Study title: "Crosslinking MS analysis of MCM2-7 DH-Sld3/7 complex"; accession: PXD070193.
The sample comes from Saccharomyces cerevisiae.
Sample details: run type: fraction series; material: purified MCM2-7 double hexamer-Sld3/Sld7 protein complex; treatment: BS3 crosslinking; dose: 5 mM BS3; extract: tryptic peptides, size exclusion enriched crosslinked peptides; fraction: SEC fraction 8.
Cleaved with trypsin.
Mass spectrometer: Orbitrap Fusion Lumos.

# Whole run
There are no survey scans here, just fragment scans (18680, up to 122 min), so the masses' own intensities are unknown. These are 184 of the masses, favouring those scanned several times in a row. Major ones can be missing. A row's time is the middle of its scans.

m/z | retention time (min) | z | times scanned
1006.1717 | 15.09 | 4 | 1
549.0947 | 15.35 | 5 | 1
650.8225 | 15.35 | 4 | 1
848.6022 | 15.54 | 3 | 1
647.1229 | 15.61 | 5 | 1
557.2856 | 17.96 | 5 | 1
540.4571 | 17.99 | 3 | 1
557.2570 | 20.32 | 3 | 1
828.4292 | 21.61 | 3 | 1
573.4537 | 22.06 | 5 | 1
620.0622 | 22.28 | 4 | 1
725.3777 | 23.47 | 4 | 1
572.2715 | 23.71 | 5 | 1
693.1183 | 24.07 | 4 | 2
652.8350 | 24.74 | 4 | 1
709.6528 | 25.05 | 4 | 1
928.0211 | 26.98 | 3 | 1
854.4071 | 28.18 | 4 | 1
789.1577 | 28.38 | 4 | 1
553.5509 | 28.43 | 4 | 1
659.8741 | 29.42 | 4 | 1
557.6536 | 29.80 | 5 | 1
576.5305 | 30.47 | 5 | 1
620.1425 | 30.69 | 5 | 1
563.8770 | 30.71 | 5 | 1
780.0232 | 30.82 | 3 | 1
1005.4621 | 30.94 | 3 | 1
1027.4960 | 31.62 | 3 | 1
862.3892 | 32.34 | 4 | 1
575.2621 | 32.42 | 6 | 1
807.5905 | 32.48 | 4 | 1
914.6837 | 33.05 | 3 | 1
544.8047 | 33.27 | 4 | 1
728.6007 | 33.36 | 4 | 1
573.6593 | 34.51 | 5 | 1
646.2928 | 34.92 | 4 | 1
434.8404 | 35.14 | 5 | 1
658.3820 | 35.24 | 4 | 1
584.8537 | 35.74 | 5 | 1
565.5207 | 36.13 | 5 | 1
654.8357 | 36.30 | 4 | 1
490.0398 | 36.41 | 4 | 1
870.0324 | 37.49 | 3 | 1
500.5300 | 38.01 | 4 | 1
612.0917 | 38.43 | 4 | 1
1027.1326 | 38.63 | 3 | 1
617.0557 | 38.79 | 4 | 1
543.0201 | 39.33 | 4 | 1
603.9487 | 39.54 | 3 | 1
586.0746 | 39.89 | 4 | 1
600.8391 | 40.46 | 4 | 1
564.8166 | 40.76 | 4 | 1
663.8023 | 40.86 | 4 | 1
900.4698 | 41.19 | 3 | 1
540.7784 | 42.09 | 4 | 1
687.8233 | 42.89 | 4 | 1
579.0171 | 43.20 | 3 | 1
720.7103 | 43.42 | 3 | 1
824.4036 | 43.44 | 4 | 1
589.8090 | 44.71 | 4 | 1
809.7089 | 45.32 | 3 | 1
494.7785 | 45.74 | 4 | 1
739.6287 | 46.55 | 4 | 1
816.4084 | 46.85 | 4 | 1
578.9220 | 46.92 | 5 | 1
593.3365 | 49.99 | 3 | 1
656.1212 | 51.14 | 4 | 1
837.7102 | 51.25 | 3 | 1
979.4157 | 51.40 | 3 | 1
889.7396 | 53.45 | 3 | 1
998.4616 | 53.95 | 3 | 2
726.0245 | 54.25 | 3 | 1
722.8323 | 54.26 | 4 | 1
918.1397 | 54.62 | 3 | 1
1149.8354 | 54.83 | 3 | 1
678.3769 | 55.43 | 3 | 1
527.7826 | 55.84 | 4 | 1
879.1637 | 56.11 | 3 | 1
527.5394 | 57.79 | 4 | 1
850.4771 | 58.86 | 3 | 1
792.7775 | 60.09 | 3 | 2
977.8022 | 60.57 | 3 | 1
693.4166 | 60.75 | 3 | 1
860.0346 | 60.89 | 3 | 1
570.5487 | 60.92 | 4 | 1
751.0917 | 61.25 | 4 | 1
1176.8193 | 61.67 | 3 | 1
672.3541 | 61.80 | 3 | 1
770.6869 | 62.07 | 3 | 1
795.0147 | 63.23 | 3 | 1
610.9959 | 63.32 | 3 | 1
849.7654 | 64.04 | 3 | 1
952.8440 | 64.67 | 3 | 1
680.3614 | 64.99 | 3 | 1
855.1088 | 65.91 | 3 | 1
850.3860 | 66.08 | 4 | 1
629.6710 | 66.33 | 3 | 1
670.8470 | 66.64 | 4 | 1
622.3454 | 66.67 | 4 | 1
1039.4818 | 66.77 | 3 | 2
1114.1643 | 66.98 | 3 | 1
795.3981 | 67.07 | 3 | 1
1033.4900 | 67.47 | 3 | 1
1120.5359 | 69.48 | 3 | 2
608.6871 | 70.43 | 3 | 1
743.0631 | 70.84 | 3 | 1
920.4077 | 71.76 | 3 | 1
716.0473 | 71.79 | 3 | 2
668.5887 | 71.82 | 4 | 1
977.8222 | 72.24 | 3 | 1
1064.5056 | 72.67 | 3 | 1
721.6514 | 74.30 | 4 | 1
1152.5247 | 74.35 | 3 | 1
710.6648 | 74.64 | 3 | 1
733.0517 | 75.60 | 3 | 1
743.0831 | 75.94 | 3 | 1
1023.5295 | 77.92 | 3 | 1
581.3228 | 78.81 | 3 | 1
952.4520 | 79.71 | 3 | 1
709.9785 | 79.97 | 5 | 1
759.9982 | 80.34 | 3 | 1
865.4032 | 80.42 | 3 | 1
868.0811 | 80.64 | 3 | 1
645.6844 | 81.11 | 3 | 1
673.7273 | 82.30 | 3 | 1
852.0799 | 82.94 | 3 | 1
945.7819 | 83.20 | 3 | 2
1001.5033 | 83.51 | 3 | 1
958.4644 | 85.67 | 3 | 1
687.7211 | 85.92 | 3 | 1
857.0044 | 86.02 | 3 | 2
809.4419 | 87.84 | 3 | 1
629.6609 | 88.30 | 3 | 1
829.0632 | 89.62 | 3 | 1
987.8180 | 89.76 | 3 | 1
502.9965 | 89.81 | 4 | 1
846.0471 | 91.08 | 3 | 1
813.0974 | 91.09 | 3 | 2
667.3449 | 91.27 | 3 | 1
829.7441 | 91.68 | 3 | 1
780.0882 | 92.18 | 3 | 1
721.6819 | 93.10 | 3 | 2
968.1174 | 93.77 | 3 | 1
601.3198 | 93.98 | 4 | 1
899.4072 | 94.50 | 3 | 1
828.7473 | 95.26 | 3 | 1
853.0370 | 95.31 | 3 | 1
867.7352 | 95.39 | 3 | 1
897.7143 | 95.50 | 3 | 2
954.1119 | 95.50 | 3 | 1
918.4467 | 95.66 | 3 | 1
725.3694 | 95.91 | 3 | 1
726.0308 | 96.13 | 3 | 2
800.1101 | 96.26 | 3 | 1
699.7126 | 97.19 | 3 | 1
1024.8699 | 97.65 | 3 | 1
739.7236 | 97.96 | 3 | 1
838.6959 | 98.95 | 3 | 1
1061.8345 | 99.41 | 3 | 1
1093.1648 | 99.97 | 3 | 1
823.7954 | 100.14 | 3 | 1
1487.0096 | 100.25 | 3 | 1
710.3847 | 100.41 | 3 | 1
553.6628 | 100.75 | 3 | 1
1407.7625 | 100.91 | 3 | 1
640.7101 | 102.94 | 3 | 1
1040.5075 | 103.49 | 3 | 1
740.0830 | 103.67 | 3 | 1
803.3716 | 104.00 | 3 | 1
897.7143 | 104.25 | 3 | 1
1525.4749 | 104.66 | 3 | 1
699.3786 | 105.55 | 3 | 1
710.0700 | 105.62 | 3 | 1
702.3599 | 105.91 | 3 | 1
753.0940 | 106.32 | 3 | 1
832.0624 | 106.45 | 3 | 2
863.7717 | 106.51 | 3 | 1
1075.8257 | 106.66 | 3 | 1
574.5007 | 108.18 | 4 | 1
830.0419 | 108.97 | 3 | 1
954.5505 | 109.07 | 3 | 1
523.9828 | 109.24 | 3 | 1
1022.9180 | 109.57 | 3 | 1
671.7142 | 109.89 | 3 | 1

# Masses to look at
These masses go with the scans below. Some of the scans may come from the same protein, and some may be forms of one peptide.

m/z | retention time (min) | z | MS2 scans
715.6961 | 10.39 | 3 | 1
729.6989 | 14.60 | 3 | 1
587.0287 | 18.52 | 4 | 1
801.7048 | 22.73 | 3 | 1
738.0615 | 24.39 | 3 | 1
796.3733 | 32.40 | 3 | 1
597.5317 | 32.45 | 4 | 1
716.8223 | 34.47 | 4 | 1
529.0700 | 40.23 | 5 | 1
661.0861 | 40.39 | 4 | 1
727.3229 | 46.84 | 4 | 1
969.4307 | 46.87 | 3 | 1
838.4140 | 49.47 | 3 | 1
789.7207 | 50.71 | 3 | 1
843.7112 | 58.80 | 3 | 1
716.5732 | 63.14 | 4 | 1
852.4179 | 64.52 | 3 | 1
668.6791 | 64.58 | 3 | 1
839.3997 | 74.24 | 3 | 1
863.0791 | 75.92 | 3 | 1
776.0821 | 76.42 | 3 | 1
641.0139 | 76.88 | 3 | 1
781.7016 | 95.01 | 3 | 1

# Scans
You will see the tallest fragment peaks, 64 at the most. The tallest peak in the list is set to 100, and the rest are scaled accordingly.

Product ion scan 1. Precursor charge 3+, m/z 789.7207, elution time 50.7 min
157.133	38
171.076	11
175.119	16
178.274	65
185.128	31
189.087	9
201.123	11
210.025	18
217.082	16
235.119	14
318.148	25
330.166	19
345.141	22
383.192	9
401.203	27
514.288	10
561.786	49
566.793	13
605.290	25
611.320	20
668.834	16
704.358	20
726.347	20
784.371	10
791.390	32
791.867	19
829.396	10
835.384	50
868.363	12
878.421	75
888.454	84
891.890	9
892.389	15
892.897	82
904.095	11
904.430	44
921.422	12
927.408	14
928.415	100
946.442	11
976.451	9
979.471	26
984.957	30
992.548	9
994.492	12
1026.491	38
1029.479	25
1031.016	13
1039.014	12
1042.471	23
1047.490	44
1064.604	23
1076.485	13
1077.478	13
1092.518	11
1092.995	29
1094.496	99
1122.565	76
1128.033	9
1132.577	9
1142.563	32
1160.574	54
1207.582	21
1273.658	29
Assigned peaks: 157.133: a2, 185.128: b2, 330.166: internal DTL, 345.141: internal DQT, 401.203: internal ADTL, 605.290: y5, 704.358: y6, 791.390: y7, 878.421: y8, 946.442: b8, 979.471: y9, 1029.479: b9-H2O, 1047.490: b9, 1076.485: y10-H2O, 1077.478: y10-NH3, 1094.496: y10, 1132.577: a10, 1142.563: b10-H2O, 1160.574: b10, 1207.582: y11, 1273.658: b11
Proposed peptide: ALFQYHADTLLN(+0.98)TSSVNDQTK
ID confidence: high
Competing matches: none
Source protein: DDK kinase regulatory subunit DBF4 (DBF4, P32325)

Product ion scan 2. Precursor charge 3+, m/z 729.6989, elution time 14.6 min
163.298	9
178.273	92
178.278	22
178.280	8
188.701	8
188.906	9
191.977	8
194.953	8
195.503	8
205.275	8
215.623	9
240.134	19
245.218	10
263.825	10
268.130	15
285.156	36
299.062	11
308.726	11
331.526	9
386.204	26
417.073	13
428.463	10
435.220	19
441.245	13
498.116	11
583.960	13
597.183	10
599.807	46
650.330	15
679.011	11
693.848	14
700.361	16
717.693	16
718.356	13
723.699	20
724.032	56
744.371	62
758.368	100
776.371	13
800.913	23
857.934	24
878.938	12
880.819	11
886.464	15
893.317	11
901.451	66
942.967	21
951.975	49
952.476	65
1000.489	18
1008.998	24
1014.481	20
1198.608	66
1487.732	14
Assigned peaks: 268.130: b2-NH3, 285.156: b2, 386.204: b3, 435.220: y4, 441.245: internal PTNK, 599.807: y11^2+, 650.330: y12^2+, 693.848: y13^2+, 700.361: b6, 723.699: precursor-H2O^3+, 724.032: precursor-NH3^3+, 744.371: y14^2+, 758.368: y7, 800.913: y15^2+, 857.934: y16^2+, 886.464: y8, 901.451: y17^2+, 942.967: y18-H2O^2+, 951.975: y18^2+, 952.476: y18^2+ 13C, 1008.998: y19^2+, 1198.608: y11, 1487.732: y14
Proposed peptide: K(+42.01)NTSNITSTPTNKPPENSSK
ID confidence: fairly high
Competing matches: none
Source protein: DNA replication regulator SLD3 (SLD3, P53135)

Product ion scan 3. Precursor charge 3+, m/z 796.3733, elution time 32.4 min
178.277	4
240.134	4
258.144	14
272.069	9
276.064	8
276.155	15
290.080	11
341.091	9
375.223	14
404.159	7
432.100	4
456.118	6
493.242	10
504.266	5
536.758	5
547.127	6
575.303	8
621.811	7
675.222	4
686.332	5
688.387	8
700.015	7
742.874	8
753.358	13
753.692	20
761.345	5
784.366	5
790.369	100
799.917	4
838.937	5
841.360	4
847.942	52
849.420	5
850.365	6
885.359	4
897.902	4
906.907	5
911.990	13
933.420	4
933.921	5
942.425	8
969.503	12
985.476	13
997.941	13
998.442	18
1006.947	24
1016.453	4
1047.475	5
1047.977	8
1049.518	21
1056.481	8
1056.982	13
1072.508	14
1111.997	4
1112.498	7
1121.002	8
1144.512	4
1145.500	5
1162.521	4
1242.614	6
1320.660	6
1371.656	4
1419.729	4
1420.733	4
Assigned peaks: 258.144: y2-H2O, 272.069: b2-H2O, 276.064: internal C(+57.02)D, 276.155: y2, 290.080: b2, 375.223: y3, 404.159: internal C(+57.02)DK, 432.100: b3-H2O, 493.242: y8^2+, 504.266: y4, 536.758: y9^2+, 547.127: b4-H2O, 575.303: y5, 621.811: y10^2+, 675.222: b5-H2O, 686.332: y11^2+, 688.387: y6, 700.015: y17^3+, 742.874: y12^2+, 753.358: y18^3+, 753.692: y18^3+ 13C, 761.345: b12-H2O^2+, 790.369: precursor-H2O^3+, 838.937: y14-H2O^2+, 841.360: b13-H2O^2+, 847.942: y14^2+, 850.365: b13^2+, 885.359: b7-H2O, 897.902: b14-H2O^2+, 906.907: b14^2+, 911.990: y15^2+, 933.420: b15-H2O^2+, 933.921: b15-NH3^2+, 942.425: b15^2+, 969.503: y16^2+, 985.476: y8, 997.941: b16-H2O^2+, 998.442: b8-H2O, 1006.947: b16^2+, 1016.453: b8, 1047.475: b17-H2O^2+, 1047.977: b17-NH3^2+, 1049.518: y17^2+, 1056.481: b17^2+, 1056.982: b17^2+ 13C, 1072.508: y9, 1111.997: b18-H2O^2+, 1112.498: b18-NH3^2+, 1121.002: b18^2+, 1145.500: b9, 1242.614: y10, 1371.656: y11
Proposed peptide: EC(+57.02)C(+57.02)DKPLLEK(+42.01)SHC(+57.02)IAEVEK
ID confidence: fairly high
Competing matches: none
Source protein: Albumin (ALB, P02769, Bos taurus), a common contaminant

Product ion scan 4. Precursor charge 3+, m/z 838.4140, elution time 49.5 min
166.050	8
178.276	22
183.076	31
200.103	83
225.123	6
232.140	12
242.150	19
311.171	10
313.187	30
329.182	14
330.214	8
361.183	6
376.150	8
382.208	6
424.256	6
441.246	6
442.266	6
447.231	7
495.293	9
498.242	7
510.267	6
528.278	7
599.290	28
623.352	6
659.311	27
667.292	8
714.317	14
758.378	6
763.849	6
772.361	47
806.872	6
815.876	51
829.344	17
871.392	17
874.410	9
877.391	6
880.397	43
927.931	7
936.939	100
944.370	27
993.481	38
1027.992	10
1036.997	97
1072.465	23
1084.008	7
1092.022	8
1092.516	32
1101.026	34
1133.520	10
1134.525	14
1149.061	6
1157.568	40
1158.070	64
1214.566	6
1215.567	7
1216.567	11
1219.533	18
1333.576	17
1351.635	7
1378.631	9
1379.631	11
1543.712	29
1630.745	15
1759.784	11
Assigned peaks: 183.076: b2-NH3, 200.103: b2, 232.140: y2, 242.150: internal QL, 311.171: internal LQS-H2O, 313.187: b3, 329.182: internal LQS, 361.183: y3, 441.246: b4, 442.266: internal LQSI, 498.242: y4, 510.267: b5-H2O, 528.278: b5, 599.290: y5, 623.352: b6-H2O, 667.292: y11^2+, 714.317: y6, 763.849: y13-NH3^2+, 772.361: y13^2+, 806.872: y14-H2O^2+, 815.876: y14^2+, 829.344: y7, 871.392: y15-H2O^2+, 880.397: y15^2+, 927.931: y16-H2O^2+, 936.939: y16^2+, 944.370: y8, 993.481: y17^2+, 1027.992: y18-H2O^2+, 1036.997: y18^2+, 1072.465: y9, 1092.022: y19-H2O^2+, 1092.516: y19-NH3^2+, 1101.026: y19^2+, 1149.061: y20-NH3^2+, 1157.568: y20^2+, 1158.070: y20^2+ 13C, 1219.533: y10, 1333.576: y11, 1543.712: y13, 1630.745: y14, 1759.784: y15
Proposed peptide: AQLQSIIESPLNFKDDDTHEGR
ID confidence: high
Competing matches: none
Source protein: DNA replication regulator SLD3 (SLD3, P53135)

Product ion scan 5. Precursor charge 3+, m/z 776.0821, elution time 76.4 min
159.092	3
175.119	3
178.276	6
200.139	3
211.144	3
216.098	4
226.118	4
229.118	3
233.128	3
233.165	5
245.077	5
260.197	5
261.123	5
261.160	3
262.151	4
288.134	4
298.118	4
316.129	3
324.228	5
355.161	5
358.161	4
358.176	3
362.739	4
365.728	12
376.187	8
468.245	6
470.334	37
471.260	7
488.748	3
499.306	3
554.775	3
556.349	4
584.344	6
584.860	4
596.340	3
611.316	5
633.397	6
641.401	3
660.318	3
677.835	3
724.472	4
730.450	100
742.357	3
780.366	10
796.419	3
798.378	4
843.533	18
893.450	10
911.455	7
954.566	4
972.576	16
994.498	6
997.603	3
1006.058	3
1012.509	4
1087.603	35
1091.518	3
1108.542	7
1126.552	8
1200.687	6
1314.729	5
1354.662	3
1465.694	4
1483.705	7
Assigned peaks: 159.092: immonium W, 211.144: internal LP, 216.098: internal TN, 226.118: internal PQ, 229.118: internal LD, 233.128: internal PY-CO, 245.077: internal DE, 260.197: y2, 261.123: internal PY, 288.134: a2, 298.118: b2-H2O, 316.129: b2, 324.228: internal PIL, 355.161: internal PQE, 358.161: internal LDE, 358.176: internal PYP, 365.728: y6^2+, 468.245: internal PQEL, 470.334: y4, 471.260: internal LPYP, 554.775: b9-H2O^2+, 584.344: internal PYPIL, 611.316: b10-H2O^2+, 633.397: y5, 677.835: b11^2+, 730.450: y6, 742.357: b12^2+, 780.366: b6-H2O, 798.378: b6, 843.533: y7, 893.450: b7-H2O, 911.455: b7, 954.566: y8-H2O, 972.576: y8, 994.498: b8-H2O, 1006.058: y17^2+, 1012.509: b8, 1087.603: y9, 1108.542: b9-H2O, 1126.552: b9, 1200.687: y10, 1314.729: y11, 1354.662: b11, 1465.694: b12-H2O, 1483.705: b12
Proposed peptide: EWKPQELTNLDELPYPILK
ID confidence: high
Competing matches: none
Source protein: DDK kinase regulatory subunit DBF4 (DBF4, P32325)

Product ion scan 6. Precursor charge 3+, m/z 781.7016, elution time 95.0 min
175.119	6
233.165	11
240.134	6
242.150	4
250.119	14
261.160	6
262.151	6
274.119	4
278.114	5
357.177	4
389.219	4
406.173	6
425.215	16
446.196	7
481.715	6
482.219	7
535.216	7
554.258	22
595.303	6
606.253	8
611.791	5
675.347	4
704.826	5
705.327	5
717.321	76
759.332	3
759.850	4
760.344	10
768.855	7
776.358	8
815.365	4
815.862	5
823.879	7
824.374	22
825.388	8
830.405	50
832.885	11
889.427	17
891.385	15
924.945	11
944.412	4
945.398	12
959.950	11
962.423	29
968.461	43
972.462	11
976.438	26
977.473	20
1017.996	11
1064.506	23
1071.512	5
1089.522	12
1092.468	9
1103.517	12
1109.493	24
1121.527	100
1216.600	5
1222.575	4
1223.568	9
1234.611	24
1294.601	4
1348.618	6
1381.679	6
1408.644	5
Assigned peaks: 175.119: y1, 233.165: internal FL-CO, 242.150: internal AK(+42.01), 250.119: a2, 261.160: internal FL, 262.151: y2, 278.114: b2, 357.177: internal AK(+42.01)D, 389.219: internal AFLG, 406.173: b3, 425.215: y3, 446.196: b7^2+, 481.715: b8^2+, 482.219: b8^2+ 13C, 535.216: b4, 554.258: y4, 606.253: b5, 611.791: b10^2+, 717.321: y5, 759.332: b6-NH3, 776.358: b6, 830.405: y6, 891.385: b7, 944.412: b8-H2O, 945.398: b8-NH3, 959.950: b16^2+, 962.423: b8, 977.473: y7, 1064.506: y8, 1092.468: b9-NH3, 1103.517: y9-H2O, 1109.493: b9, 1121.527: y9, 1216.600: y10-H2O, 1222.575: b10, 1234.611: y10, 1348.618: b12-H2O, 1381.679: y11
Proposed peptide: NYQEAK(+42.01)DAFLGSFLYEYSR
ID confidence: fairly high
Competing matches: none
Source protein: Albumin (ALB, P02769, Bos taurus), a common contaminant

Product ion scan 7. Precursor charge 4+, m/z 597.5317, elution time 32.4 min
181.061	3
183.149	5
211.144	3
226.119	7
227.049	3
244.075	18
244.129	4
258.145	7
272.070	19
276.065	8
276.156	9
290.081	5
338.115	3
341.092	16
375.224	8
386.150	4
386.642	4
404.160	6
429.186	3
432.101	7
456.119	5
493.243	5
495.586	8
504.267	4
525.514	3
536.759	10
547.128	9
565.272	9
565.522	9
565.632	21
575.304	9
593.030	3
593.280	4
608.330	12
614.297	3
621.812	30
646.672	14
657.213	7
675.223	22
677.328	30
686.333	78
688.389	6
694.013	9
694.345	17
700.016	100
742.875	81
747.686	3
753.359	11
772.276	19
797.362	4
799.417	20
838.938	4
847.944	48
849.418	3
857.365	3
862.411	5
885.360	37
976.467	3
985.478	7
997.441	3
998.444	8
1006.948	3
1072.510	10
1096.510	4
The same neutral mass as scan 3, at another charge and at about the same time. Recurring here: scan 3's y9, y9^2+, y10^2+, y11^2+, y12^2+, y14^2+, y17^3+ and y18^3+.
Assigned peaks: 183.149: internal PL-CO, 211.144: internal PL, 244.129: internal DK, 258.145: y2-H2O, 272.070: b2-H2O, 276.065: internal C(+57.02)D, 276.156: y2, 290.081: b2, 338.115: b5-H2O^2+, 375.224: y3, 386.642: b6-H2O^2+, 404.160: internal C(+57.02)DK, 432.101: b3-H2O, 493.243: y8^2+, 495.586: y12^3+, 504.267: y4, 536.759: y9^2+, 547.128: b4-H2O, 565.272: y18^4+, 565.522: y18^4+ 13C, 565.632: y14^3+, 575.304: y5, 593.030: precursor-H2O^4+, 593.280: precursor-NH3^4+, 608.330: y15^3+, 621.812: y10^2+, 646.672: y16^3+, 675.223: b5-H2O, 677.328: y11-H2O^2+, 686.333: y11^2+, 688.389: y6, 700.016: y17^3+, 742.875: y12^2+, 753.359: y18^3+, 772.276: b6-H2O, 799.417: y13^2+, 838.938: y14-H2O^2+, 847.944: y14^2+, 885.360: b7-H2O, 985.478: y8, 998.444: b8-H2O, 1006.948: b16^2+, 1072.510: y9
Proposed peptide: EC(+57.02)C(+57.02)DKPLLEK(+42.01)SHC(+57.02)IAEVEK
ID confidence: fairly high
Competing matches: none
Source protein: Albumin (ALB, P02769, Bos taurus), a common contaminant

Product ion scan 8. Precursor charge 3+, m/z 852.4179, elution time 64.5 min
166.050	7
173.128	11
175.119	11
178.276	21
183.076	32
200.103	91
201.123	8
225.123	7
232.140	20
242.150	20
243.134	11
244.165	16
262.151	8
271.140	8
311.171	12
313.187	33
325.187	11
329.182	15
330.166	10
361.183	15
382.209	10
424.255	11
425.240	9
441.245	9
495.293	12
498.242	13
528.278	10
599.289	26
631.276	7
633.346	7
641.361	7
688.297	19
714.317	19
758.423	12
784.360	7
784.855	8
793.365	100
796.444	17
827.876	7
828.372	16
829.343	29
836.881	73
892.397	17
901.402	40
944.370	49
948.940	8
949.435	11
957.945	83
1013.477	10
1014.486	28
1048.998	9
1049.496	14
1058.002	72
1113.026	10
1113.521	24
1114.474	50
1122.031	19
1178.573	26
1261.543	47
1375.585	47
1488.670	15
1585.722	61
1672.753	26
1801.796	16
Compared with scan 4, this peptide measures about 42.01 Da heavier. The peaks in common include scan 4's b5, y2, y3, y4, y5, y6, y7 and y8. Moved by the same mass, divided by the ion's charge: that scan's y9 to 1114.474, y10 to 1261.543, y11 to 1375.585, y11^2+ to 688.297, y13 to 1585.722.
Assigned peaks: 173.128: internal SI-CO, 175.119: y1, 183.076: b2-NH3, 200.103: b2, 201.123: internal SI, 225.123: internal IE-H2O, 232.140: y2, 242.150: internal QL, 243.134: internal IE, 311.171: internal LQS-H2O, 313.187: b3, 325.187: internal PLN, 329.182: internal LQS, 330.166: internal IES, 361.183: y3, 441.245: b4, 498.242: y4, 528.278: b5, 599.289: y5, 631.276: y10^2+, 641.361: b6, 688.297: y11^2+, 714.317: y6, 784.360: y13-H2O^2+, 784.855: y13-NH3^2+, 793.365: y13^2+, 827.876: y14-H2O^2+, 828.372: y14-NH3^2+, 829.343: y7, 836.881: y14^2+, 892.397: y15-H2O^2+, 901.402: y15^2+, 944.370: y8, 948.940: y16-H2O^2+, 949.435: y16-NH3^2+, 957.945: y16^2+, 1014.486: y17^2+, 1048.998: y18-H2O^2+, 1049.496: y18-NH3^2+, 1058.002: y18^2+, 1113.026: y19-H2O^2+, 1113.521: y19-NH3^2+, 1114.474: y9, 1122.031: y19^2+, 1178.573: y20^2+, 1261.543: y10, 1375.585: y11, 1488.670: y12, 1585.722: y13, 1672.753: y14, 1801.796: y15
Proposed peptide: AQLQSIIESPLNFK(+42.01)DDDTHEGR
ID confidence: fairly high
Competing matches: none
Source protein: DNA replication regulator SLD3 (SLD3, P53135)

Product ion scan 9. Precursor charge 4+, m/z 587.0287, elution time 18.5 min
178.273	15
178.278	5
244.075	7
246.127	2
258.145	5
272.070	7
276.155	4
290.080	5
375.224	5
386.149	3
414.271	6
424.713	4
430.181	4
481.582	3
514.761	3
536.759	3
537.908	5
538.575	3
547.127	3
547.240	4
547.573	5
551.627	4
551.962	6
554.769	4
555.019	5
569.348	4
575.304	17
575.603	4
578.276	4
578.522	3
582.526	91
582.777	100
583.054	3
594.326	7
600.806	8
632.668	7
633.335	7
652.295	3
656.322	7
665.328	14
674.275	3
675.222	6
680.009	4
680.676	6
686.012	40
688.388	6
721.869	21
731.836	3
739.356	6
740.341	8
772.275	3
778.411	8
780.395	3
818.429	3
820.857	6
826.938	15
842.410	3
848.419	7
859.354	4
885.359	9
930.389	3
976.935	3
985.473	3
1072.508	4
Against scan 7, this peptide measures about 42.01 Da lighter. Shared peaks include scan 7's b2, y2, y3, y5, y6, y8, y9 and y9^2+. Shifted by that mass, divided by the ion's charge: that scan's y10^2+ to 600.806, y11^2+ to 665.328, y12^2+ to 721.869, y12^3+ to 481.582, y13^2+ to 778.411.
Assigned peaks: 258.145: y2-H2O, 272.070: b2-H2O, 276.155: y2, 290.080: b2, 375.224: y3, 424.713: y7^2+, 481.582: y12^3+, 514.761: y17^4+, 536.759: y9^2+, 547.127: b4-H2O, 551.627: y14^3+, 551.962: y14^3+ 13C, 554.769: y18^4+, 555.019: y18^4+ 13C, 575.304: y5, 582.526: precursor-H2O^4+, 582.777: precursor-NH3^4+, 594.326: y15^3+, 600.806: y10^2+, 632.668: y16^3+, 656.322: y11-H2O^2+, 665.328: y11^2+, 675.222: b5-H2O, 686.012: y17^3+, 688.388: y6, 721.869: y12^2+, 739.356: y18^3+, 740.341: b12-H2O^2+, 772.275: b6-H2O, 778.411: y13^2+, 818.429: y14-NH3^2+, 826.938: y14^2+, 848.419: y7, 885.359: b7-H2O, 976.935: b16-H2O^2+, 985.473: y8, 1072.508: y9
Proposed peptide: EC(+57.02)C(+57.02)DKPLLEKSHC(+57.02)IAEVEK
ID confidence: high
Competing matches: none
Source protein: Albumin (ALB, P02769, Bos taurus), a common contaminant

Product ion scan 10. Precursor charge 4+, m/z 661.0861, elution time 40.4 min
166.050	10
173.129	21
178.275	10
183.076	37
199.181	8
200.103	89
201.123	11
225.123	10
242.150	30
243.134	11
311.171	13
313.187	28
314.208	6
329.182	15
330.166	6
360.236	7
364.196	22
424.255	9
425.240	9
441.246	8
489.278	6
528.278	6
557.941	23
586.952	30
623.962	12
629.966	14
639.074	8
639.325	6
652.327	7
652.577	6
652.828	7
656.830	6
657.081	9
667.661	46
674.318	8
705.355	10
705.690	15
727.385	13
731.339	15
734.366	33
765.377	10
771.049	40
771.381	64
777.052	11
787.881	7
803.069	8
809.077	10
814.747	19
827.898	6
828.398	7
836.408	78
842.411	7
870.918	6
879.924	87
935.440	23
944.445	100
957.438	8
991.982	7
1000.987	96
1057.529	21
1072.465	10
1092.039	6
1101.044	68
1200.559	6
Relative to scan 4, this peptide measures about 128.10 Da heavier. Recurring here: scan 4's b2, b3, b4 and b5. Moved by the same mass: scan 4's y2 to 360.236 (y3 here), y3 to 489.278 (y4 here), y5 to 727.385 (y6 here), y6 to 842.411 (y7 here), y7 to 957.438 (y8 here).
Assigned peaks: 173.129: internal SI-CO, 183.076: b2-NH3, 200.103: b2, 201.123: internal SI, 242.150: internal QL, 243.134: y6^3+, 311.171: internal LQS-H2O, 313.187: b3, 314.208: internal SII, 329.182: internal LQS, 330.166: internal IES, 360.236: y3, 364.196: y6^2+, 441.246: b4, 489.278: y4, 528.278: b5, 557.941: y14^3+, 586.952: y15^3+, 629.966: y16^3+, 656.830: precursor-NH3^4+, 657.081: precursor-NH3^4+ 13C, 667.661: y17^3+, 674.318: y11^2+, 705.355: y18^3+, 705.690: y18^3+ 13C, 727.385: y6, 731.339: y12^2+, 734.366: y19^3+, 777.052: y20^3+, 787.881: y13^2+, 814.747: y21^3+, 827.898: y14-NH3^2+, 828.398: y14-NH3^2+ 13C, 836.408: y14^2+, 842.411: y7, 870.918: y15-H2O^2+, 879.924: y15^2+, 935.440: y16-H2O^2+, 944.445: y16^2+, 957.438: y8, 991.982: y17-H2O^2+, 1000.987: y17^2+, 1057.529: y18^2+, 1072.465: y9, 1092.039: y19-H2O^2+, 1101.044: y19^2+, 1200.559: y10
Proposed peptide: AQLQSIIESPLNFKDDDTHEGRK
ID confidence: high
Competing matches: none
Source protein: DNA replication regulator SLD3 (SLD3, P53135)

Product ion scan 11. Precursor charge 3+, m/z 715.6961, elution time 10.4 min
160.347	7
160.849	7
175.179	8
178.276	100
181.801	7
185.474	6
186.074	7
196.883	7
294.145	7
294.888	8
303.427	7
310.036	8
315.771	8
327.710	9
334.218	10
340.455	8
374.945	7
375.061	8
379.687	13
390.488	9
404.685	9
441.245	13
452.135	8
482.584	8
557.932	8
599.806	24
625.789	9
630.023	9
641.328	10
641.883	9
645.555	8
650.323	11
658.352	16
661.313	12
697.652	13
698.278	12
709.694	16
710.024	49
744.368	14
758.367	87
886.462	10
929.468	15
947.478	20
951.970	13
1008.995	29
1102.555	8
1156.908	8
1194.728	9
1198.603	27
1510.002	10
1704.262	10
Compared with scan 2, the neutral mass is about 42.01 Da lighter. Recurring here: that scan's y7, y8, y11, y11^2+, y12^2+, y14^2+, y18^2+ and y19^2+. Moved by the same mass: scan 2's b6 to 658.352.
Assigned peaks: 379.687: y7^2+, 441.245: internal PTNK, 599.806: y11^2+, 641.328: b6-NH3, 650.323: y12^2+, 658.352: b6, 661.313: y6, 709.694: precursor-H2O^3+, 710.024: precursor-NH3^3+, 744.368: y14^2+, 758.367: y7, 886.462: y8, 929.468: b9-H2O, 947.478: b9, 951.970: y18^2+, 1008.995: y19^2+, 1198.603: y11
Proposed peptide: KNTSNITSTPTNKPPENSSK
ID confidence: fairly high
Competing matches: none
Source protein: DNA replication regulator SLD3 (SLD3, P53135)

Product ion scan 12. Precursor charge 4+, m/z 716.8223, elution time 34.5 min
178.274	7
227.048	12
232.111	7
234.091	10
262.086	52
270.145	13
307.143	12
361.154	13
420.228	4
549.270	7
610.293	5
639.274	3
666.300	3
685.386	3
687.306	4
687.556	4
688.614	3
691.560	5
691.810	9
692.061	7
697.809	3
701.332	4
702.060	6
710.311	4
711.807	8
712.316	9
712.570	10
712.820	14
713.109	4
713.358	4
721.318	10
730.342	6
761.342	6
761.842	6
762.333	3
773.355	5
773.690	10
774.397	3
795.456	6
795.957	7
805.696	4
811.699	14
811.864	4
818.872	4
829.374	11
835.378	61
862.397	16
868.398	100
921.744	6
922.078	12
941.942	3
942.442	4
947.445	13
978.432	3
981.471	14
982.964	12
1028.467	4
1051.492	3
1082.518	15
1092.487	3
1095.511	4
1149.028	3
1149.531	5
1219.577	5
Assigned peaks: 234.091: a2, 262.086: b2, 307.143: y2, 361.154: b3, 420.228: y3, 549.270: y4, 610.293: y10^2+, 666.300: b18^3+, 691.560: y24^4+, 691.810: y24^4+ 13C, 692.061: y24^4+ 13C2, 701.332: y18^3+, 712.316: precursor-H2O^4+, 712.570: precursor-NH3^4+, 712.820: precursor-NH3^4+ 13C, 721.318: y6, 730.342: y19^3+, 773.355: y20^3+, 773.690: y20^3+ 13C, 774.397: y13^2+, 811.699: y21^3+, 835.378: y22^3+, 921.744: y24^3+, 922.078: y24^3+ 13C, 947.445: y16^2+, 981.471: y8, 982.964: y17^2+, 1051.492: y18^2+, 1082.518: y9, 1092.487: b20-NH3^2+, 1219.577: y10
Proposed peptide: TC(+57.02)VADESHAGC(+57.02)EKSLHTLFGDELC(+57.02)K
ID confidence: high
Competing matches: none
Source protein: Albumin (ALB, P02769, Bos taurus), a common contaminant

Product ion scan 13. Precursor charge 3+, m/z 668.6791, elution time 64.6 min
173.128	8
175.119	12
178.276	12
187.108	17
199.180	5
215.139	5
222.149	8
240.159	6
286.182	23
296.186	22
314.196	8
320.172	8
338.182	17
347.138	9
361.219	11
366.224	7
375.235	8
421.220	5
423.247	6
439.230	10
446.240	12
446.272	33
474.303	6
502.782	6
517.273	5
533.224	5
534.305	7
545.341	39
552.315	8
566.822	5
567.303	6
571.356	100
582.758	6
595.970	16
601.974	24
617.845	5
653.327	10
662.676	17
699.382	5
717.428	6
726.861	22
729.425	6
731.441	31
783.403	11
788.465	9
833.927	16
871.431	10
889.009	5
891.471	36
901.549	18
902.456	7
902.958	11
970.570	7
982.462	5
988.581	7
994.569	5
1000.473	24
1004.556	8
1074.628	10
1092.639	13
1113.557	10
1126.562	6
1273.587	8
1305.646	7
Assigned peaks: 173.128: a2, 175.119: y1, 215.139: internal TL, 320.172: b3-H2O, 338.182: b3, 347.138: internal C(+57.02)K(+58.01), 366.224: y6^2+, 375.235: y3, 421.220: b4-H2O, 439.230: b4, 446.240: y7^2+, 446.272: y4, 502.782: y8^2+, 534.305: b5-H2O, 545.341: y5, 552.315: b5, 567.303: y9^2+, 601.974: y15^3+, 653.327: y11^2+, 662.676: precursor-H2O^3+, 699.382: b6, 726.861: y12^2+, 731.441: y6, 783.403: y13^2+, 833.927: y14^2+, 871.431: b8, 891.471: y7, 902.456: y15^2+, 902.958: y15^2+ 13C, 982.462: b9-H2O, 1000.473: b9, 1004.556: y8, 1113.557: b10, 1273.587: b11, 1305.646: y11
Proposed peptide: SLHTLFGDELC(+57.02)K(+58.01)VASLR
ID confidence: medium
Competing matches: none
Source protein: Albumin (ALB, P02769, Bos taurus), a common contaminant, if the peptide is right

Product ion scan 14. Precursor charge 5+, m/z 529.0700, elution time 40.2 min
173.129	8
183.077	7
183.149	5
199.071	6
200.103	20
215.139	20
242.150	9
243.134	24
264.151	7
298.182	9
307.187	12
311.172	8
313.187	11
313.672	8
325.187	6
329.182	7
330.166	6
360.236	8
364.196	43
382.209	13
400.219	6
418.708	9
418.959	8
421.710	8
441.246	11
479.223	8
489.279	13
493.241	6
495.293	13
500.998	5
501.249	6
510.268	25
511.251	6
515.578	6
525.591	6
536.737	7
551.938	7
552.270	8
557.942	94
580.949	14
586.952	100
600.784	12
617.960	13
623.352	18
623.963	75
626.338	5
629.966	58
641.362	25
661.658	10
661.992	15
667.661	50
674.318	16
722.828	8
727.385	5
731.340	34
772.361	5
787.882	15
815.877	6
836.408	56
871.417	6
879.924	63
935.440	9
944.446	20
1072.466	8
Same neutral mass as scan 10, in a different charge state and at about the same time. Recurring here: that scan's y13^2+, y14^2+, y14^3+, y15^2+, y15^3+, y16^2+, y16^3+ and y17^3+.
Assigned peaks: 183.077: b2-NH3, 200.103: b2, 242.150: internal QL, 243.134: y6^3+, 311.172: internal LQS-H2O, 313.187: b3, 313.672: y5^2+, 325.187: internal PLN, 329.182: internal LQS, 330.166: internal IES, 360.236: y3, 364.196: y6^2+, 421.710: y7^2+, 441.246: b4, 479.223: y8^2+, 489.279: y4, 510.268: b5-H2O, 511.251: b5-NH3, 525.591: y13^3+, 536.737: y9^2+, 557.942: y14^3+, 586.952: y15^3+, 600.784: y10^2+, 623.352: b6-H2O, 626.338: y5, 629.966: y16^3+, 641.362: b6, 667.661: y17^3+, 674.318: y11^2+, 722.828: y12-NH3^2+, 727.385: y6, 731.340: y12^2+, 787.882: y13^2+, 836.408: y14^2+, 871.417: y15-NH3^2+, 879.924: y15^2+, 935.440: y16-H2O^2+, 944.446: y16^2+, 1072.466: y9
Proposed peptide: AQLQSIIESPLNFKDDDTHEGRK
ID confidence: high
Competing matches: none
Source protein: DNA replication regulator SLD3 (SLD3, P53135)

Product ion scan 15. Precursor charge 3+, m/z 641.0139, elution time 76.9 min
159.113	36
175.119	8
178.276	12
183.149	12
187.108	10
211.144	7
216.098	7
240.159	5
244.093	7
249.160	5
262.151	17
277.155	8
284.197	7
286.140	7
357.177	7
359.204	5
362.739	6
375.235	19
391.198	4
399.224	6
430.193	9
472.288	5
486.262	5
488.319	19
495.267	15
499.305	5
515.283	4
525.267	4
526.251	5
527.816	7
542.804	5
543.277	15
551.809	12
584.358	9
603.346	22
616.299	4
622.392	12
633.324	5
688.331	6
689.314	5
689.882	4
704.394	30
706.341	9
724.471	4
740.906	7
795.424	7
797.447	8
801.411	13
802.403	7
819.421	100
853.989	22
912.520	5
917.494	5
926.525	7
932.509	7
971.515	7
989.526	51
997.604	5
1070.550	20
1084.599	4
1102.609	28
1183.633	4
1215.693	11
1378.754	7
Assigned peaks: 159.113: a2, 175.119: y1, 187.108: b2, 216.098: internal EN-CO, 244.093: internal EN, 249.160: internal IY-CO, 262.151: y2, 277.155: internal IY, 284.197: internal LK(+42.01), 286.140: internal K(+42.01)D, 357.177: internal ENI, 375.235: y3, 391.198: internal NIY, 399.224: internal LK(+42.01)D, 430.193: b4, 486.262: y8-H2O^2+, 488.319: y4, 495.267: y8^2+, 515.283: a5, 525.267: b5-H2O, 526.251: b5-NH3, 542.804: b9-H2O^2+, 543.277: b5, 551.809: b9^2+, 603.346: y5, 688.331: b6-H2O, 689.314: b6-NH3, 689.882: y11^2+, 704.394: y6, 706.341: b6, 801.411: b7-H2O, 802.403: b7-NH3, 819.421: b7, 917.494: y15^2+, 932.509: b8, 971.515: y8-H2O, 989.526: y8, 1084.599: b9-H2O, 1102.609: b9, 1215.693: y10, 1378.754: y11
Proposed peptide: SVENIYLLK(+42.01)DTDILSR
ID confidence: fairly high
Competing matches: none
Source protein: DDK kinase regulatory subunit DBF4 (DBF4, P32325)

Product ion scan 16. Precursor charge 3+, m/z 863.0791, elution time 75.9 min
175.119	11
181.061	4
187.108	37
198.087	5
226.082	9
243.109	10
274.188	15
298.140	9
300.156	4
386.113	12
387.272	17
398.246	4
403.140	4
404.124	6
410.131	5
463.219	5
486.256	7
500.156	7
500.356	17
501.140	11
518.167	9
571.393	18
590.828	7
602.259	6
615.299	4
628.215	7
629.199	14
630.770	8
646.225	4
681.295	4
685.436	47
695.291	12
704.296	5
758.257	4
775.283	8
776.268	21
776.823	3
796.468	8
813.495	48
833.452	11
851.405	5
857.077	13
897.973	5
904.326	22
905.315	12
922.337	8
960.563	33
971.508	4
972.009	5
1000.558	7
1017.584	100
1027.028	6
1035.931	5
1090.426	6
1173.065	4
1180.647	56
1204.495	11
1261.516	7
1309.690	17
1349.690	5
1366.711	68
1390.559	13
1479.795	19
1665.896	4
Assigned peaks: 175.119: y1, 226.082: b2-NH3, 243.109: b2, 274.188: y2, 300.156: internal LGE, 386.113: b3-NH3, 387.272: y3, 403.140: b3, 404.124: internal C(+57.02)DQ, 463.219: internal FEK(+58.01), 486.256: internal EK(+58.01)LG, 500.156: b4-H2O, 500.356: y4, 501.140: b4-NH3, 518.167: b4, 571.393: y5, 590.828: y10^2+, 602.259: b9-H2O^2+, 628.215: b5-H2O, 629.199: b5-NH3, 630.770: b10-H2O^2+, 646.225: b5, 685.436: y6, 695.291: b11-H2O^2+, 704.296: b11^2+, 775.283: b6-H2O, 776.268: b6-NH3, 776.823: b12-H2O^2+, 796.468: y7-NH3, 813.495: y7, 833.452: y14^2+, 857.077: precursor-H2O^3+, 897.973: y15^2+, 904.326: b7-H2O, 905.315: b7-NH3, 922.337: b7, 960.563: y8, 971.508: y16^2+, 972.009: y16^2+ 13C, 1000.558: y9-NH3, 1017.584: y9, 1027.028: y17-NH3^2+, 1035.931: b17-NH3^2+, 1090.426: b8-H2O, 1173.065: y19^2+, 1180.647: y10, 1204.495: b9-NH3, 1261.516: b10-NH3, 1309.690: y11, 1349.690: y12-NH3, 1366.711: y12, 1390.559: b11-NH3, 1479.795: y13, 1665.896: y14
Proposed peptide: QNC(+57.02)DQFEK(+58.01)LGEYGFQNALIVR
ID confidence: medium
Competing matches: none
Source protein: Albumin (ALB, P02769, Bos taurus), a common contaminant, if the peptide is right

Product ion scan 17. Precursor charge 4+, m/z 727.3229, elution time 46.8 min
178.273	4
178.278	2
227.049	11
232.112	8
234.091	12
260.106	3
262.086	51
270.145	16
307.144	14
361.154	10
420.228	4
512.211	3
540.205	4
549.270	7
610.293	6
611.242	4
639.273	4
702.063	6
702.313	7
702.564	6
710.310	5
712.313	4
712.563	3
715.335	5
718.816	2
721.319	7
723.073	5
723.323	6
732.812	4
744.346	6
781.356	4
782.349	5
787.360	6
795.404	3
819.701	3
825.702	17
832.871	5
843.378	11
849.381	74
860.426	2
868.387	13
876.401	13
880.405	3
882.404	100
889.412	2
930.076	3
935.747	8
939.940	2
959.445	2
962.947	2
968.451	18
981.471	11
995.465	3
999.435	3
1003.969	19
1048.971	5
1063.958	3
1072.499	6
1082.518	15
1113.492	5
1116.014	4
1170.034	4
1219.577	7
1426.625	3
Against scan 12, this peptide measures about 42.00 Da heavier. Shared peaks include that scan's y2, y3, y4, y6, y8, y9, y10 and y10^2+. Moved by the same mass, divided by the ion's charge: that scan's y13^2+ to 795.404, y16^2+ to 968.451, y17^2+ to 1003.969, y18^2+ to 1072.499, y18^3+ to 715.335.
Assigned peaks: 232.112: internal C(+57.02)V-CO, 234.091: a2, 260.106: internal C(+57.02)V, 262.086: b2, 307.144: y2, 361.154: b3, 420.228: y3, 549.270: y4, 610.293: y10^2+, 702.063: y24^4+, 702.313: y24^4+ 13C, 702.564: y24^4+ 13C2, 715.335: y18^3+, 721.319: y6, 723.073: precursor-NH3^4+, 723.323: precursor-NH3^4+ 13C, 744.346: y19^3+, 787.360: y20^3+, 795.404: y13^2+, 825.702: y21^3+, 849.381: y22^3+, 868.387: y7, 882.404: y23^3+, 935.747: y24^3+, 939.940: y15^2+, 959.445: y16-H2O^2+, 968.451: y16^2+, 981.471: y8, 995.465: y17-NH3^2+, 1003.969: y17^2+, 1072.499: y18^2+, 1082.518: y9, 1113.492: b20-NH3^2+, 1116.014: y19^2+, 1219.577: y10
Proposed peptide: TC(+57.02)VADESHAGC(+57.02)EK(+42.01)SLHTLFGDELC(+57.02)K
ID confidence: fairly high
Competing matches: none
Source protein: Albumin (ALB, P02769, Bos taurus), a common contaminant

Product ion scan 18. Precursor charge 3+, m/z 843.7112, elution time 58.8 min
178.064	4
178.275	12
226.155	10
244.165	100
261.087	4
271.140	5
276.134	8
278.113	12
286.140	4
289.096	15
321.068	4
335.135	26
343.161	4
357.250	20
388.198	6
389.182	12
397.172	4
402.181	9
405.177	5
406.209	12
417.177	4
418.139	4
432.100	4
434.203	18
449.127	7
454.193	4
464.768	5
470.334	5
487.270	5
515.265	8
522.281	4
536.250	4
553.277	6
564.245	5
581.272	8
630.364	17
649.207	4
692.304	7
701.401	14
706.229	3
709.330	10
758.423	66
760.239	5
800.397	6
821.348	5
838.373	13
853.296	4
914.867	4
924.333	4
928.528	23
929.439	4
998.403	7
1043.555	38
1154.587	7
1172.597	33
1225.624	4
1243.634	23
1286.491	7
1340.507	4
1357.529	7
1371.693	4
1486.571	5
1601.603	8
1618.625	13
Assigned peaks: 226.155: y2-H2O, 244.165: y2, 261.087: b2-NH3, 271.140: internal NGV, 276.134: internal FQ, 278.113: b2, 286.140: internal DK(+42.01), 289.096: internal C(+57.02)Q, 321.068: internal C(+57.02)C(+57.02), 335.135: b3, 343.161: internal DK(+42.01)G, 357.250: y3, 402.181: internal GAC(+57.02)L, 405.177: internal FQE, 406.209: a4, 417.177: b4-NH3, 418.139: internal QEC(+57.02), 434.203: b4, 449.127: internal C(+57.02)C(+57.02)Q, 464.768: y8^2+, 470.334: y4, 522.281: y9^2+, 553.277: a5, 564.245: b5-NH3, 581.272: b5, 630.364: y5, 692.304: b6-NH3, 701.401: y6, 709.330: b6, 758.423: y7, 821.348: b7-NH3, 838.373: b7, 914.867: b15^2+, 928.528: y8, 998.403: b8, 1043.555: y9, 1154.587: y10-H2O, 1172.597: y10, 1225.624: y11-H2O, 1243.634: y11, 1286.491: b10, 1340.507: b11-NH3, 1357.529: b11, 1371.693: y12, 1486.571: b12, 1601.603: b13
Proposed peptide: YNGVFQEC(+57.02)C(+57.02)QAEDK(+42.01)GAC(+57.02)LLPK
ID confidence: fairly high
Competing matches: none
Source protein: Albumin (ALB, P02769, Bos taurus), a common contaminant

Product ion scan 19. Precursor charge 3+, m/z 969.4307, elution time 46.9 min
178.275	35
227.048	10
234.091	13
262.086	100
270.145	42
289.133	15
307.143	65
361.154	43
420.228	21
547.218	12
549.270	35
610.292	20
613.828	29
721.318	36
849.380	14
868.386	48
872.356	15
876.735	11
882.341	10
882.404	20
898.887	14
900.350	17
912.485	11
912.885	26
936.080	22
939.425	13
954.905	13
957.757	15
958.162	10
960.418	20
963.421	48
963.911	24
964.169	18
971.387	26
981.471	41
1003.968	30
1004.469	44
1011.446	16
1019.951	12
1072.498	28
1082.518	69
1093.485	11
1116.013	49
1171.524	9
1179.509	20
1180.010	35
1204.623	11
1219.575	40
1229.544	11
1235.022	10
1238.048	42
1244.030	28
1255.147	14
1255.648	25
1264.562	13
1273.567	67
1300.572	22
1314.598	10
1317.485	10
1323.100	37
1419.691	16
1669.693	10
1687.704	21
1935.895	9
Same neutral mass as scan 17, in a different charge state and at about the same time. The peaks in common include that scan's y9, y10, y10^2+, y17^2+, y18^2+, y19^2+, y22^3+ and y23^3+.
Assigned peaks: 234.091: a2, 262.086: b2, 289.133: y2-H2O, 307.143: y2, 361.154: b3, 420.228: y3, 547.218: b5, 549.270: y4, 610.292: y10^2+, 721.318: y6, 849.380: y22^3+, 868.386: y7, 872.356: a8, 882.341: b8-H2O, 882.404: y23^3+, 900.350: b8, 912.885: b16^2+, 971.387: b9, 981.471: y8, 1003.968: y17^2+, 1004.469: y17^2+ 13C, 1011.446: b18-NH3^2+, 1019.951: b18^2+, 1072.498: y18^2+, 1082.518: y9, 1093.485: b19^2+, 1116.013: y19^2+, 1171.524: y20-H2O^2+, 1179.509: b21^2+, 1180.010: b21^2+ 13C, 1219.575: y10, 1229.544: y21-NH3^2+, 1235.022: b22-H2O^2+, 1238.048: y21^2+, 1244.030: b22^2+, 1264.562: y22-H2O^2+, 1273.567: y22^2+, 1300.572: b23^2+, 1314.598: y23-NH3^2+, 1317.485: b12, 1323.100: y23^2+, 1419.691: y12, 1669.693: b15-H2O, 1687.704: b15, 1935.895: y16
Proposed peptide: TC(+57.02)VADESHAGC(+57.02)EK(+42.01)SLHTLFGDELC(+57.02)K
ID confidence: fairly high
Competing matches: none
Source protein: Albumin (ALB, P02769, Bos taurus), a common contaminant

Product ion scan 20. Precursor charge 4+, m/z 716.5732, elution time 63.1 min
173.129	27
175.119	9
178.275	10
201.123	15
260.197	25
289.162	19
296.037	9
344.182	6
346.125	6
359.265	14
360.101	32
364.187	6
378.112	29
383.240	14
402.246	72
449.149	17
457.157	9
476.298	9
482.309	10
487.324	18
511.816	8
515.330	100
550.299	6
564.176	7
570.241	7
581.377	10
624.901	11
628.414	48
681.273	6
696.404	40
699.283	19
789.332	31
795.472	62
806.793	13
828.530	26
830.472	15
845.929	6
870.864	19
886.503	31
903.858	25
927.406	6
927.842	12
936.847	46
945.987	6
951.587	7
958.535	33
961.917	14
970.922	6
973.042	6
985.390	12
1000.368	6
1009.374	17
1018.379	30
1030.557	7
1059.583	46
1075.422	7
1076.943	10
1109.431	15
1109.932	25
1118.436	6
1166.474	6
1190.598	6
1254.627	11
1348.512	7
Assigned peaks: 175.119: y1, 289.162: y2, 346.125: internal ESE, 364.187: internal YLS, 402.246: y3, 515.330: y4, 624.901: b15^3+, 628.414: y5, 828.530: y7, 927.842: b15-H2O^2+, 936.847: b15^2+, 1009.374: b16-H2O^2+, 1018.379: b16^2+, 1109.431: b18-H2O^2+, 1109.932: b18-NH3^2+, 1118.436: b18^2+, 1166.474: b19-NH3^2+
Proposed peptide: C(+47.98)C(+57.02)TKPESERMPC(+57.02)TEDYLSLILNR
ID confidence: very low
Competing matches: none
Source protein: Albumin (ALB, P02769, Bos taurus), a common contaminant, if the peptide is right

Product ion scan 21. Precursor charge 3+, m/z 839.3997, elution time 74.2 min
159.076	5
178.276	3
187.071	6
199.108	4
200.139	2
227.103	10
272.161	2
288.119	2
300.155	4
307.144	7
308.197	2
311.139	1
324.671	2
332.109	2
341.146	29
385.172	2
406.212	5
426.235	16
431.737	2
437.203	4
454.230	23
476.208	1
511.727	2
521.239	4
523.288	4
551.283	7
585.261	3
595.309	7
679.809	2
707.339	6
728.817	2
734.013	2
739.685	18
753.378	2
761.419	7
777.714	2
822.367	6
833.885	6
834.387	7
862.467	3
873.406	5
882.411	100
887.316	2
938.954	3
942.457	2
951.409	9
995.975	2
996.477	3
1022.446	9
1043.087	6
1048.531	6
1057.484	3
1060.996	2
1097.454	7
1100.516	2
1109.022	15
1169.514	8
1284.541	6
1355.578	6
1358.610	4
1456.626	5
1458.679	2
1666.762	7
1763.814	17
Assigned peaks: 159.076: a2, 187.071: b2, 199.108: internal PE-CO, 227.103: internal PE, 272.161: a3, 288.119: internal TAD, 300.155: b3, 307.144: y2, 308.197: internal LPP, 341.146: internal PEN, 406.212: y3, 454.230: internal IPEN, 476.208: y7^2+, 511.727: y8^2+, 521.239: y4, 551.283: internal PENLP, 585.261: y9^2+, 595.309: internal PPLTAD, 707.339: y5, 728.817: y12^2+, 739.685: y19^3+, 753.378: b7, 822.367: y6, 833.885: y14^2+, 834.387: y14^2+ 13C, 873.406: y15-H2O^2+, 882.411: y15^2+, 938.954: y16^2+, 951.409: y7, 995.975: y17^2+, 996.477: y17^2+ 13C, 1022.446: y8, 1100.516: y19-NH3^2+, 1109.022: y19^2+, 1169.514: y9, 1284.541: y10, 1355.578: y11, 1456.626: y12, 1666.762: y14, 1763.814: y15
Proposed peptide: DAIPENLPPLTADFAEDK(+58.01)DVC(+57.02)K
ID confidence: medium
Competing matches: none
Source protein: Albumin (ALB, P02769, Bos taurus), a common contaminant, if the peptide is right

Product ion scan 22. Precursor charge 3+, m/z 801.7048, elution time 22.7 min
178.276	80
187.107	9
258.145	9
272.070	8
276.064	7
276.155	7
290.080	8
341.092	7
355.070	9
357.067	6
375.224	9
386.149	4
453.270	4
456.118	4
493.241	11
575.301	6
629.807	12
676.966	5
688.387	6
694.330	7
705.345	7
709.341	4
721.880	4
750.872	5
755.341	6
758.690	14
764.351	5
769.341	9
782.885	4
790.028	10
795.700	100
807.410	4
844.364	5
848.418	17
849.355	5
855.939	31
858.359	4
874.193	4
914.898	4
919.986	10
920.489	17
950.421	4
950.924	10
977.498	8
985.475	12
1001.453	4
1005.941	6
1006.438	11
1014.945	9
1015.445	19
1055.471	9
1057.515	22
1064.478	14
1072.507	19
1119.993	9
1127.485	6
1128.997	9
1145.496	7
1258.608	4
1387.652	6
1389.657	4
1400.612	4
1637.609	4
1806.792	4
Compared with scan 9, this peptide measures about 58.01 Da heavier. Recurring here: scan 9's b2, y2, y3, y5, y6, y7, y8 and y9. Shifted by that mass, divided by the ion's charge: scan 9's y10^2+ to 629.807, y11^2+ to 694.330, y12^2+ to 750.872, y13^2+ to 807.410, y14^2+ to 855.939.
Assigned peaks: 258.145: y2-H2O, 272.070: b2-H2O, 276.064: internal C(+57.02)D, 276.155: y2, 290.080: b2, 375.224: y3, 453.270: internal PLLE, 493.241: y8^2+, 575.301: y5, 629.807: y10^2+, 688.387: y6, 694.330: y11^2+, 705.345: y17^3+, 750.872: y12^2+, 758.690: y18^3+, 769.341: b12-H2O^2+, 795.700: precursor-H2O^3+, 807.410: y13^2+, 848.418: y7, 849.355: b13-H2O^2+, 855.939: y14^2+, 858.359: b13^2+, 914.898: b14^2+, 919.986: y15^2+, 920.489: y15^2+ 13C, 950.421: b15^2+, 950.924: b15^2+ 13C, 977.498: y16^2+, 985.475: y8, 1005.941: b16-H2O^2+, 1006.438: b16-NH3^2+, 1014.945: b16^2+, 1015.445: b16^2+ 13C, 1057.515: y17^2+, 1064.478: b17^2+, 1072.507: y9, 1119.993: b18-H2O^2+, 1127.485: b9-H2O, 1128.997: b18^2+, 1145.496: b9, 1258.608: y10, 1387.652: y11, 1400.612: b11-H2O
Proposed peptide: EC(+57.02)C(+57.02)DKPLLEK(+58.01)SHC(+57.02)IAEVEK
ID confidence: medium
Competing matches: none
Source protein: Albumin (ALB, P02769, Bos taurus), a common contaminant, if the peptide is right

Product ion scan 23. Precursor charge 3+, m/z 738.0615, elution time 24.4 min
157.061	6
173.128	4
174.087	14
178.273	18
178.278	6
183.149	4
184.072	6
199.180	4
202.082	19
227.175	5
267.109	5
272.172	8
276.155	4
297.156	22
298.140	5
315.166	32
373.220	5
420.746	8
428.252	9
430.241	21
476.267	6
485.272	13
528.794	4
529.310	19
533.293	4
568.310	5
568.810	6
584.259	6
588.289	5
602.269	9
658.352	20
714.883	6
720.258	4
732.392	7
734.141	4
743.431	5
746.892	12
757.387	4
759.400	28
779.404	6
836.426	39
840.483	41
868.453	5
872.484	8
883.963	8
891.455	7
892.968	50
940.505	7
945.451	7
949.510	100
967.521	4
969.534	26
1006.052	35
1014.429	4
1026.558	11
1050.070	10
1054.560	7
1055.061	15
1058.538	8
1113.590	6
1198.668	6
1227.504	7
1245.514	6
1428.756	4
Assigned peaks: 174.087: a2, 184.072: b2-H2O, 199.180: internal IL-CO, 202.082: b2, 227.175: internal IL, 276.155: y2, 297.156: b3-H2O, 298.140: b3-NH3, 315.166: b3, 420.746: y7^2+, 428.252: b4, 533.293: y4, 714.883: y12^2+, 732.392: precursor-NH3^3+, 743.431: y6, 779.404: y13^2+, 836.426: y14^2+, 840.483: y7, 883.963: y15-H2O^2+, 892.968: y15^2+, 940.505: y16-H2O^2+, 949.510: y16^2+, 969.534: y8, 1006.052: y17^2+, 1198.668: y10, 1428.756: y12
Proposed peptide: NSILLNETETKEPPLKEEK
ID confidence: high
Competing matches: none
Source protein: DDK kinase regulatory subunit DBF4 (DBF4, P32325)

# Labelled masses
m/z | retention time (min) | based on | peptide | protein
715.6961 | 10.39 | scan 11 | KNTSNITSTPTNKPPENSSK | SLD3
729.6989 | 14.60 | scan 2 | K(+42.01)NTSNITSTPTNKPPENSSK | SLD3
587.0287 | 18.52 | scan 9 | EC(+57.02)C(+57.02)DKPLLEKSHC(+57.02)IAEVEK | ALB of Bos taurus, a contaminant
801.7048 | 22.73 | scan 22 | EC(+57.02)C(+57.02)DKPLLEK(+58.01)SHC(+57.02)IAEVEK (uncertain) | ALB of Bos taurus, a contaminant, if the peptide is right
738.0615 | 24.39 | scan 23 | NSILLNETETKEPPLKEEK | DBF4
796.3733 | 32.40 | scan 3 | EC(+57.02)C(+57.02)DKPLLEK(+42.01)SHC(+57.02)IAEVEK | ALB of Bos taurus, a contaminant
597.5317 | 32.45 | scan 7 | EC(+57.02)C(+57.02)DKPLLEK(+42.01)SHC(+57.02)IAEVEK | ALB of Bos taurus, a contaminant
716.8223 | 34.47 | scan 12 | TC(+57.02)VADESHAGC(+57.02)EKSLHTLFGDELC(+57.02)K | ALB of Bos taurus, a contaminant
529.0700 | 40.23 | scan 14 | AQLQSIIESPLNFKDDDTHEGRK | SLD3
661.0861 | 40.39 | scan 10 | AQLQSIIESPLNFKDDDTHEGRK | SLD3
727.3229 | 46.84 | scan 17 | TC(+57.02)VADESHAGC(+57.02)EK(+42.01)SLHTLFGDELC(+57.02)K | ALB of Bos taurus, a contaminant
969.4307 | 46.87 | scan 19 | TC(+57.02)VADESHAGC(+57.02)EK(+42.01)SLHTLFGDELC(+57.02)K | ALB of Bos taurus, a contaminant
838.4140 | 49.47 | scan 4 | AQLQSIIESPLNFKDDDTHEGR | SLD3
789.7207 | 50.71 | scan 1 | ALFQYHADTLLN(+0.98)TSSVNDQTK | DBF4
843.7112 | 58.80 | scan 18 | YNGVFQEC(+57.02)C(+57.02)QAEDK(+42.01)GAC(+57.02)LLPK | ALB of Bos taurus, a contaminant
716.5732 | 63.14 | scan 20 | C(+47.98)C(+57.02)TKPESERMPC(+57.02)TEDYLSLILNR (only a guess) | ALB of Bos taurus, a contaminant, if the peptide is right
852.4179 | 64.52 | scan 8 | AQLQSIIESPLNFK(+42.01)DDDTHEGR | SLD3
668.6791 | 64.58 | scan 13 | SLHTLFGDELC(+57.02)K(+58.01)VASLR (uncertain) | ALB of Bos taurus, a contaminant, if the peptide is right
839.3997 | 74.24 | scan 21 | DAIPENLPPLTADFAEDK(+58.01)DVC(+57.02)K (uncertain) | ALB of Bos taurus, a contaminant, if the peptide is right
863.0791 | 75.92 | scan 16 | QNC(+57.02)DQFEK(+58.01)LGEYGFQNALIVR (uncertain) | ALB of Bos taurus, a contaminant, if the peptide is right
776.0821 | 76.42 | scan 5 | EWKPQELTNLDELPYPILK | DBF4
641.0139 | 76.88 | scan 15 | SVENIYLLK(+42.01)DTDILSR | DBF4
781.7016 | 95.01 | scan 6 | NYQEAK(+42.01)DAFLGSFLYEYSR | ALB of Bos taurus, a contaminant

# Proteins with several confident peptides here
- Scans 1, 5, 15 and 23: 4 peptides of DDK kinase regulatory subunit DBF4 (DBF4, P32325). These scans cover residues 178-193, 282-300, 342-362 and 417-435 of its 704 residues.
- Scans 2, 4, 8, 10, 11 and 14: 3 peptides of DNA replication regulator SLD3 (SLD3, P53135). These scans cover residues 614-655 of its 668 residues.
- Scans 3, 6, 7, 9, 12, 17, 18 and 19: 4 peptides of Albumin (ALB, P02769, Bos taurus), a common contaminant. These scans cover residues 76-100, 184-204, 300-318 and 341-359 of its 607 residues. Scans 13, 16, 20, 21 and 22 may belong here too.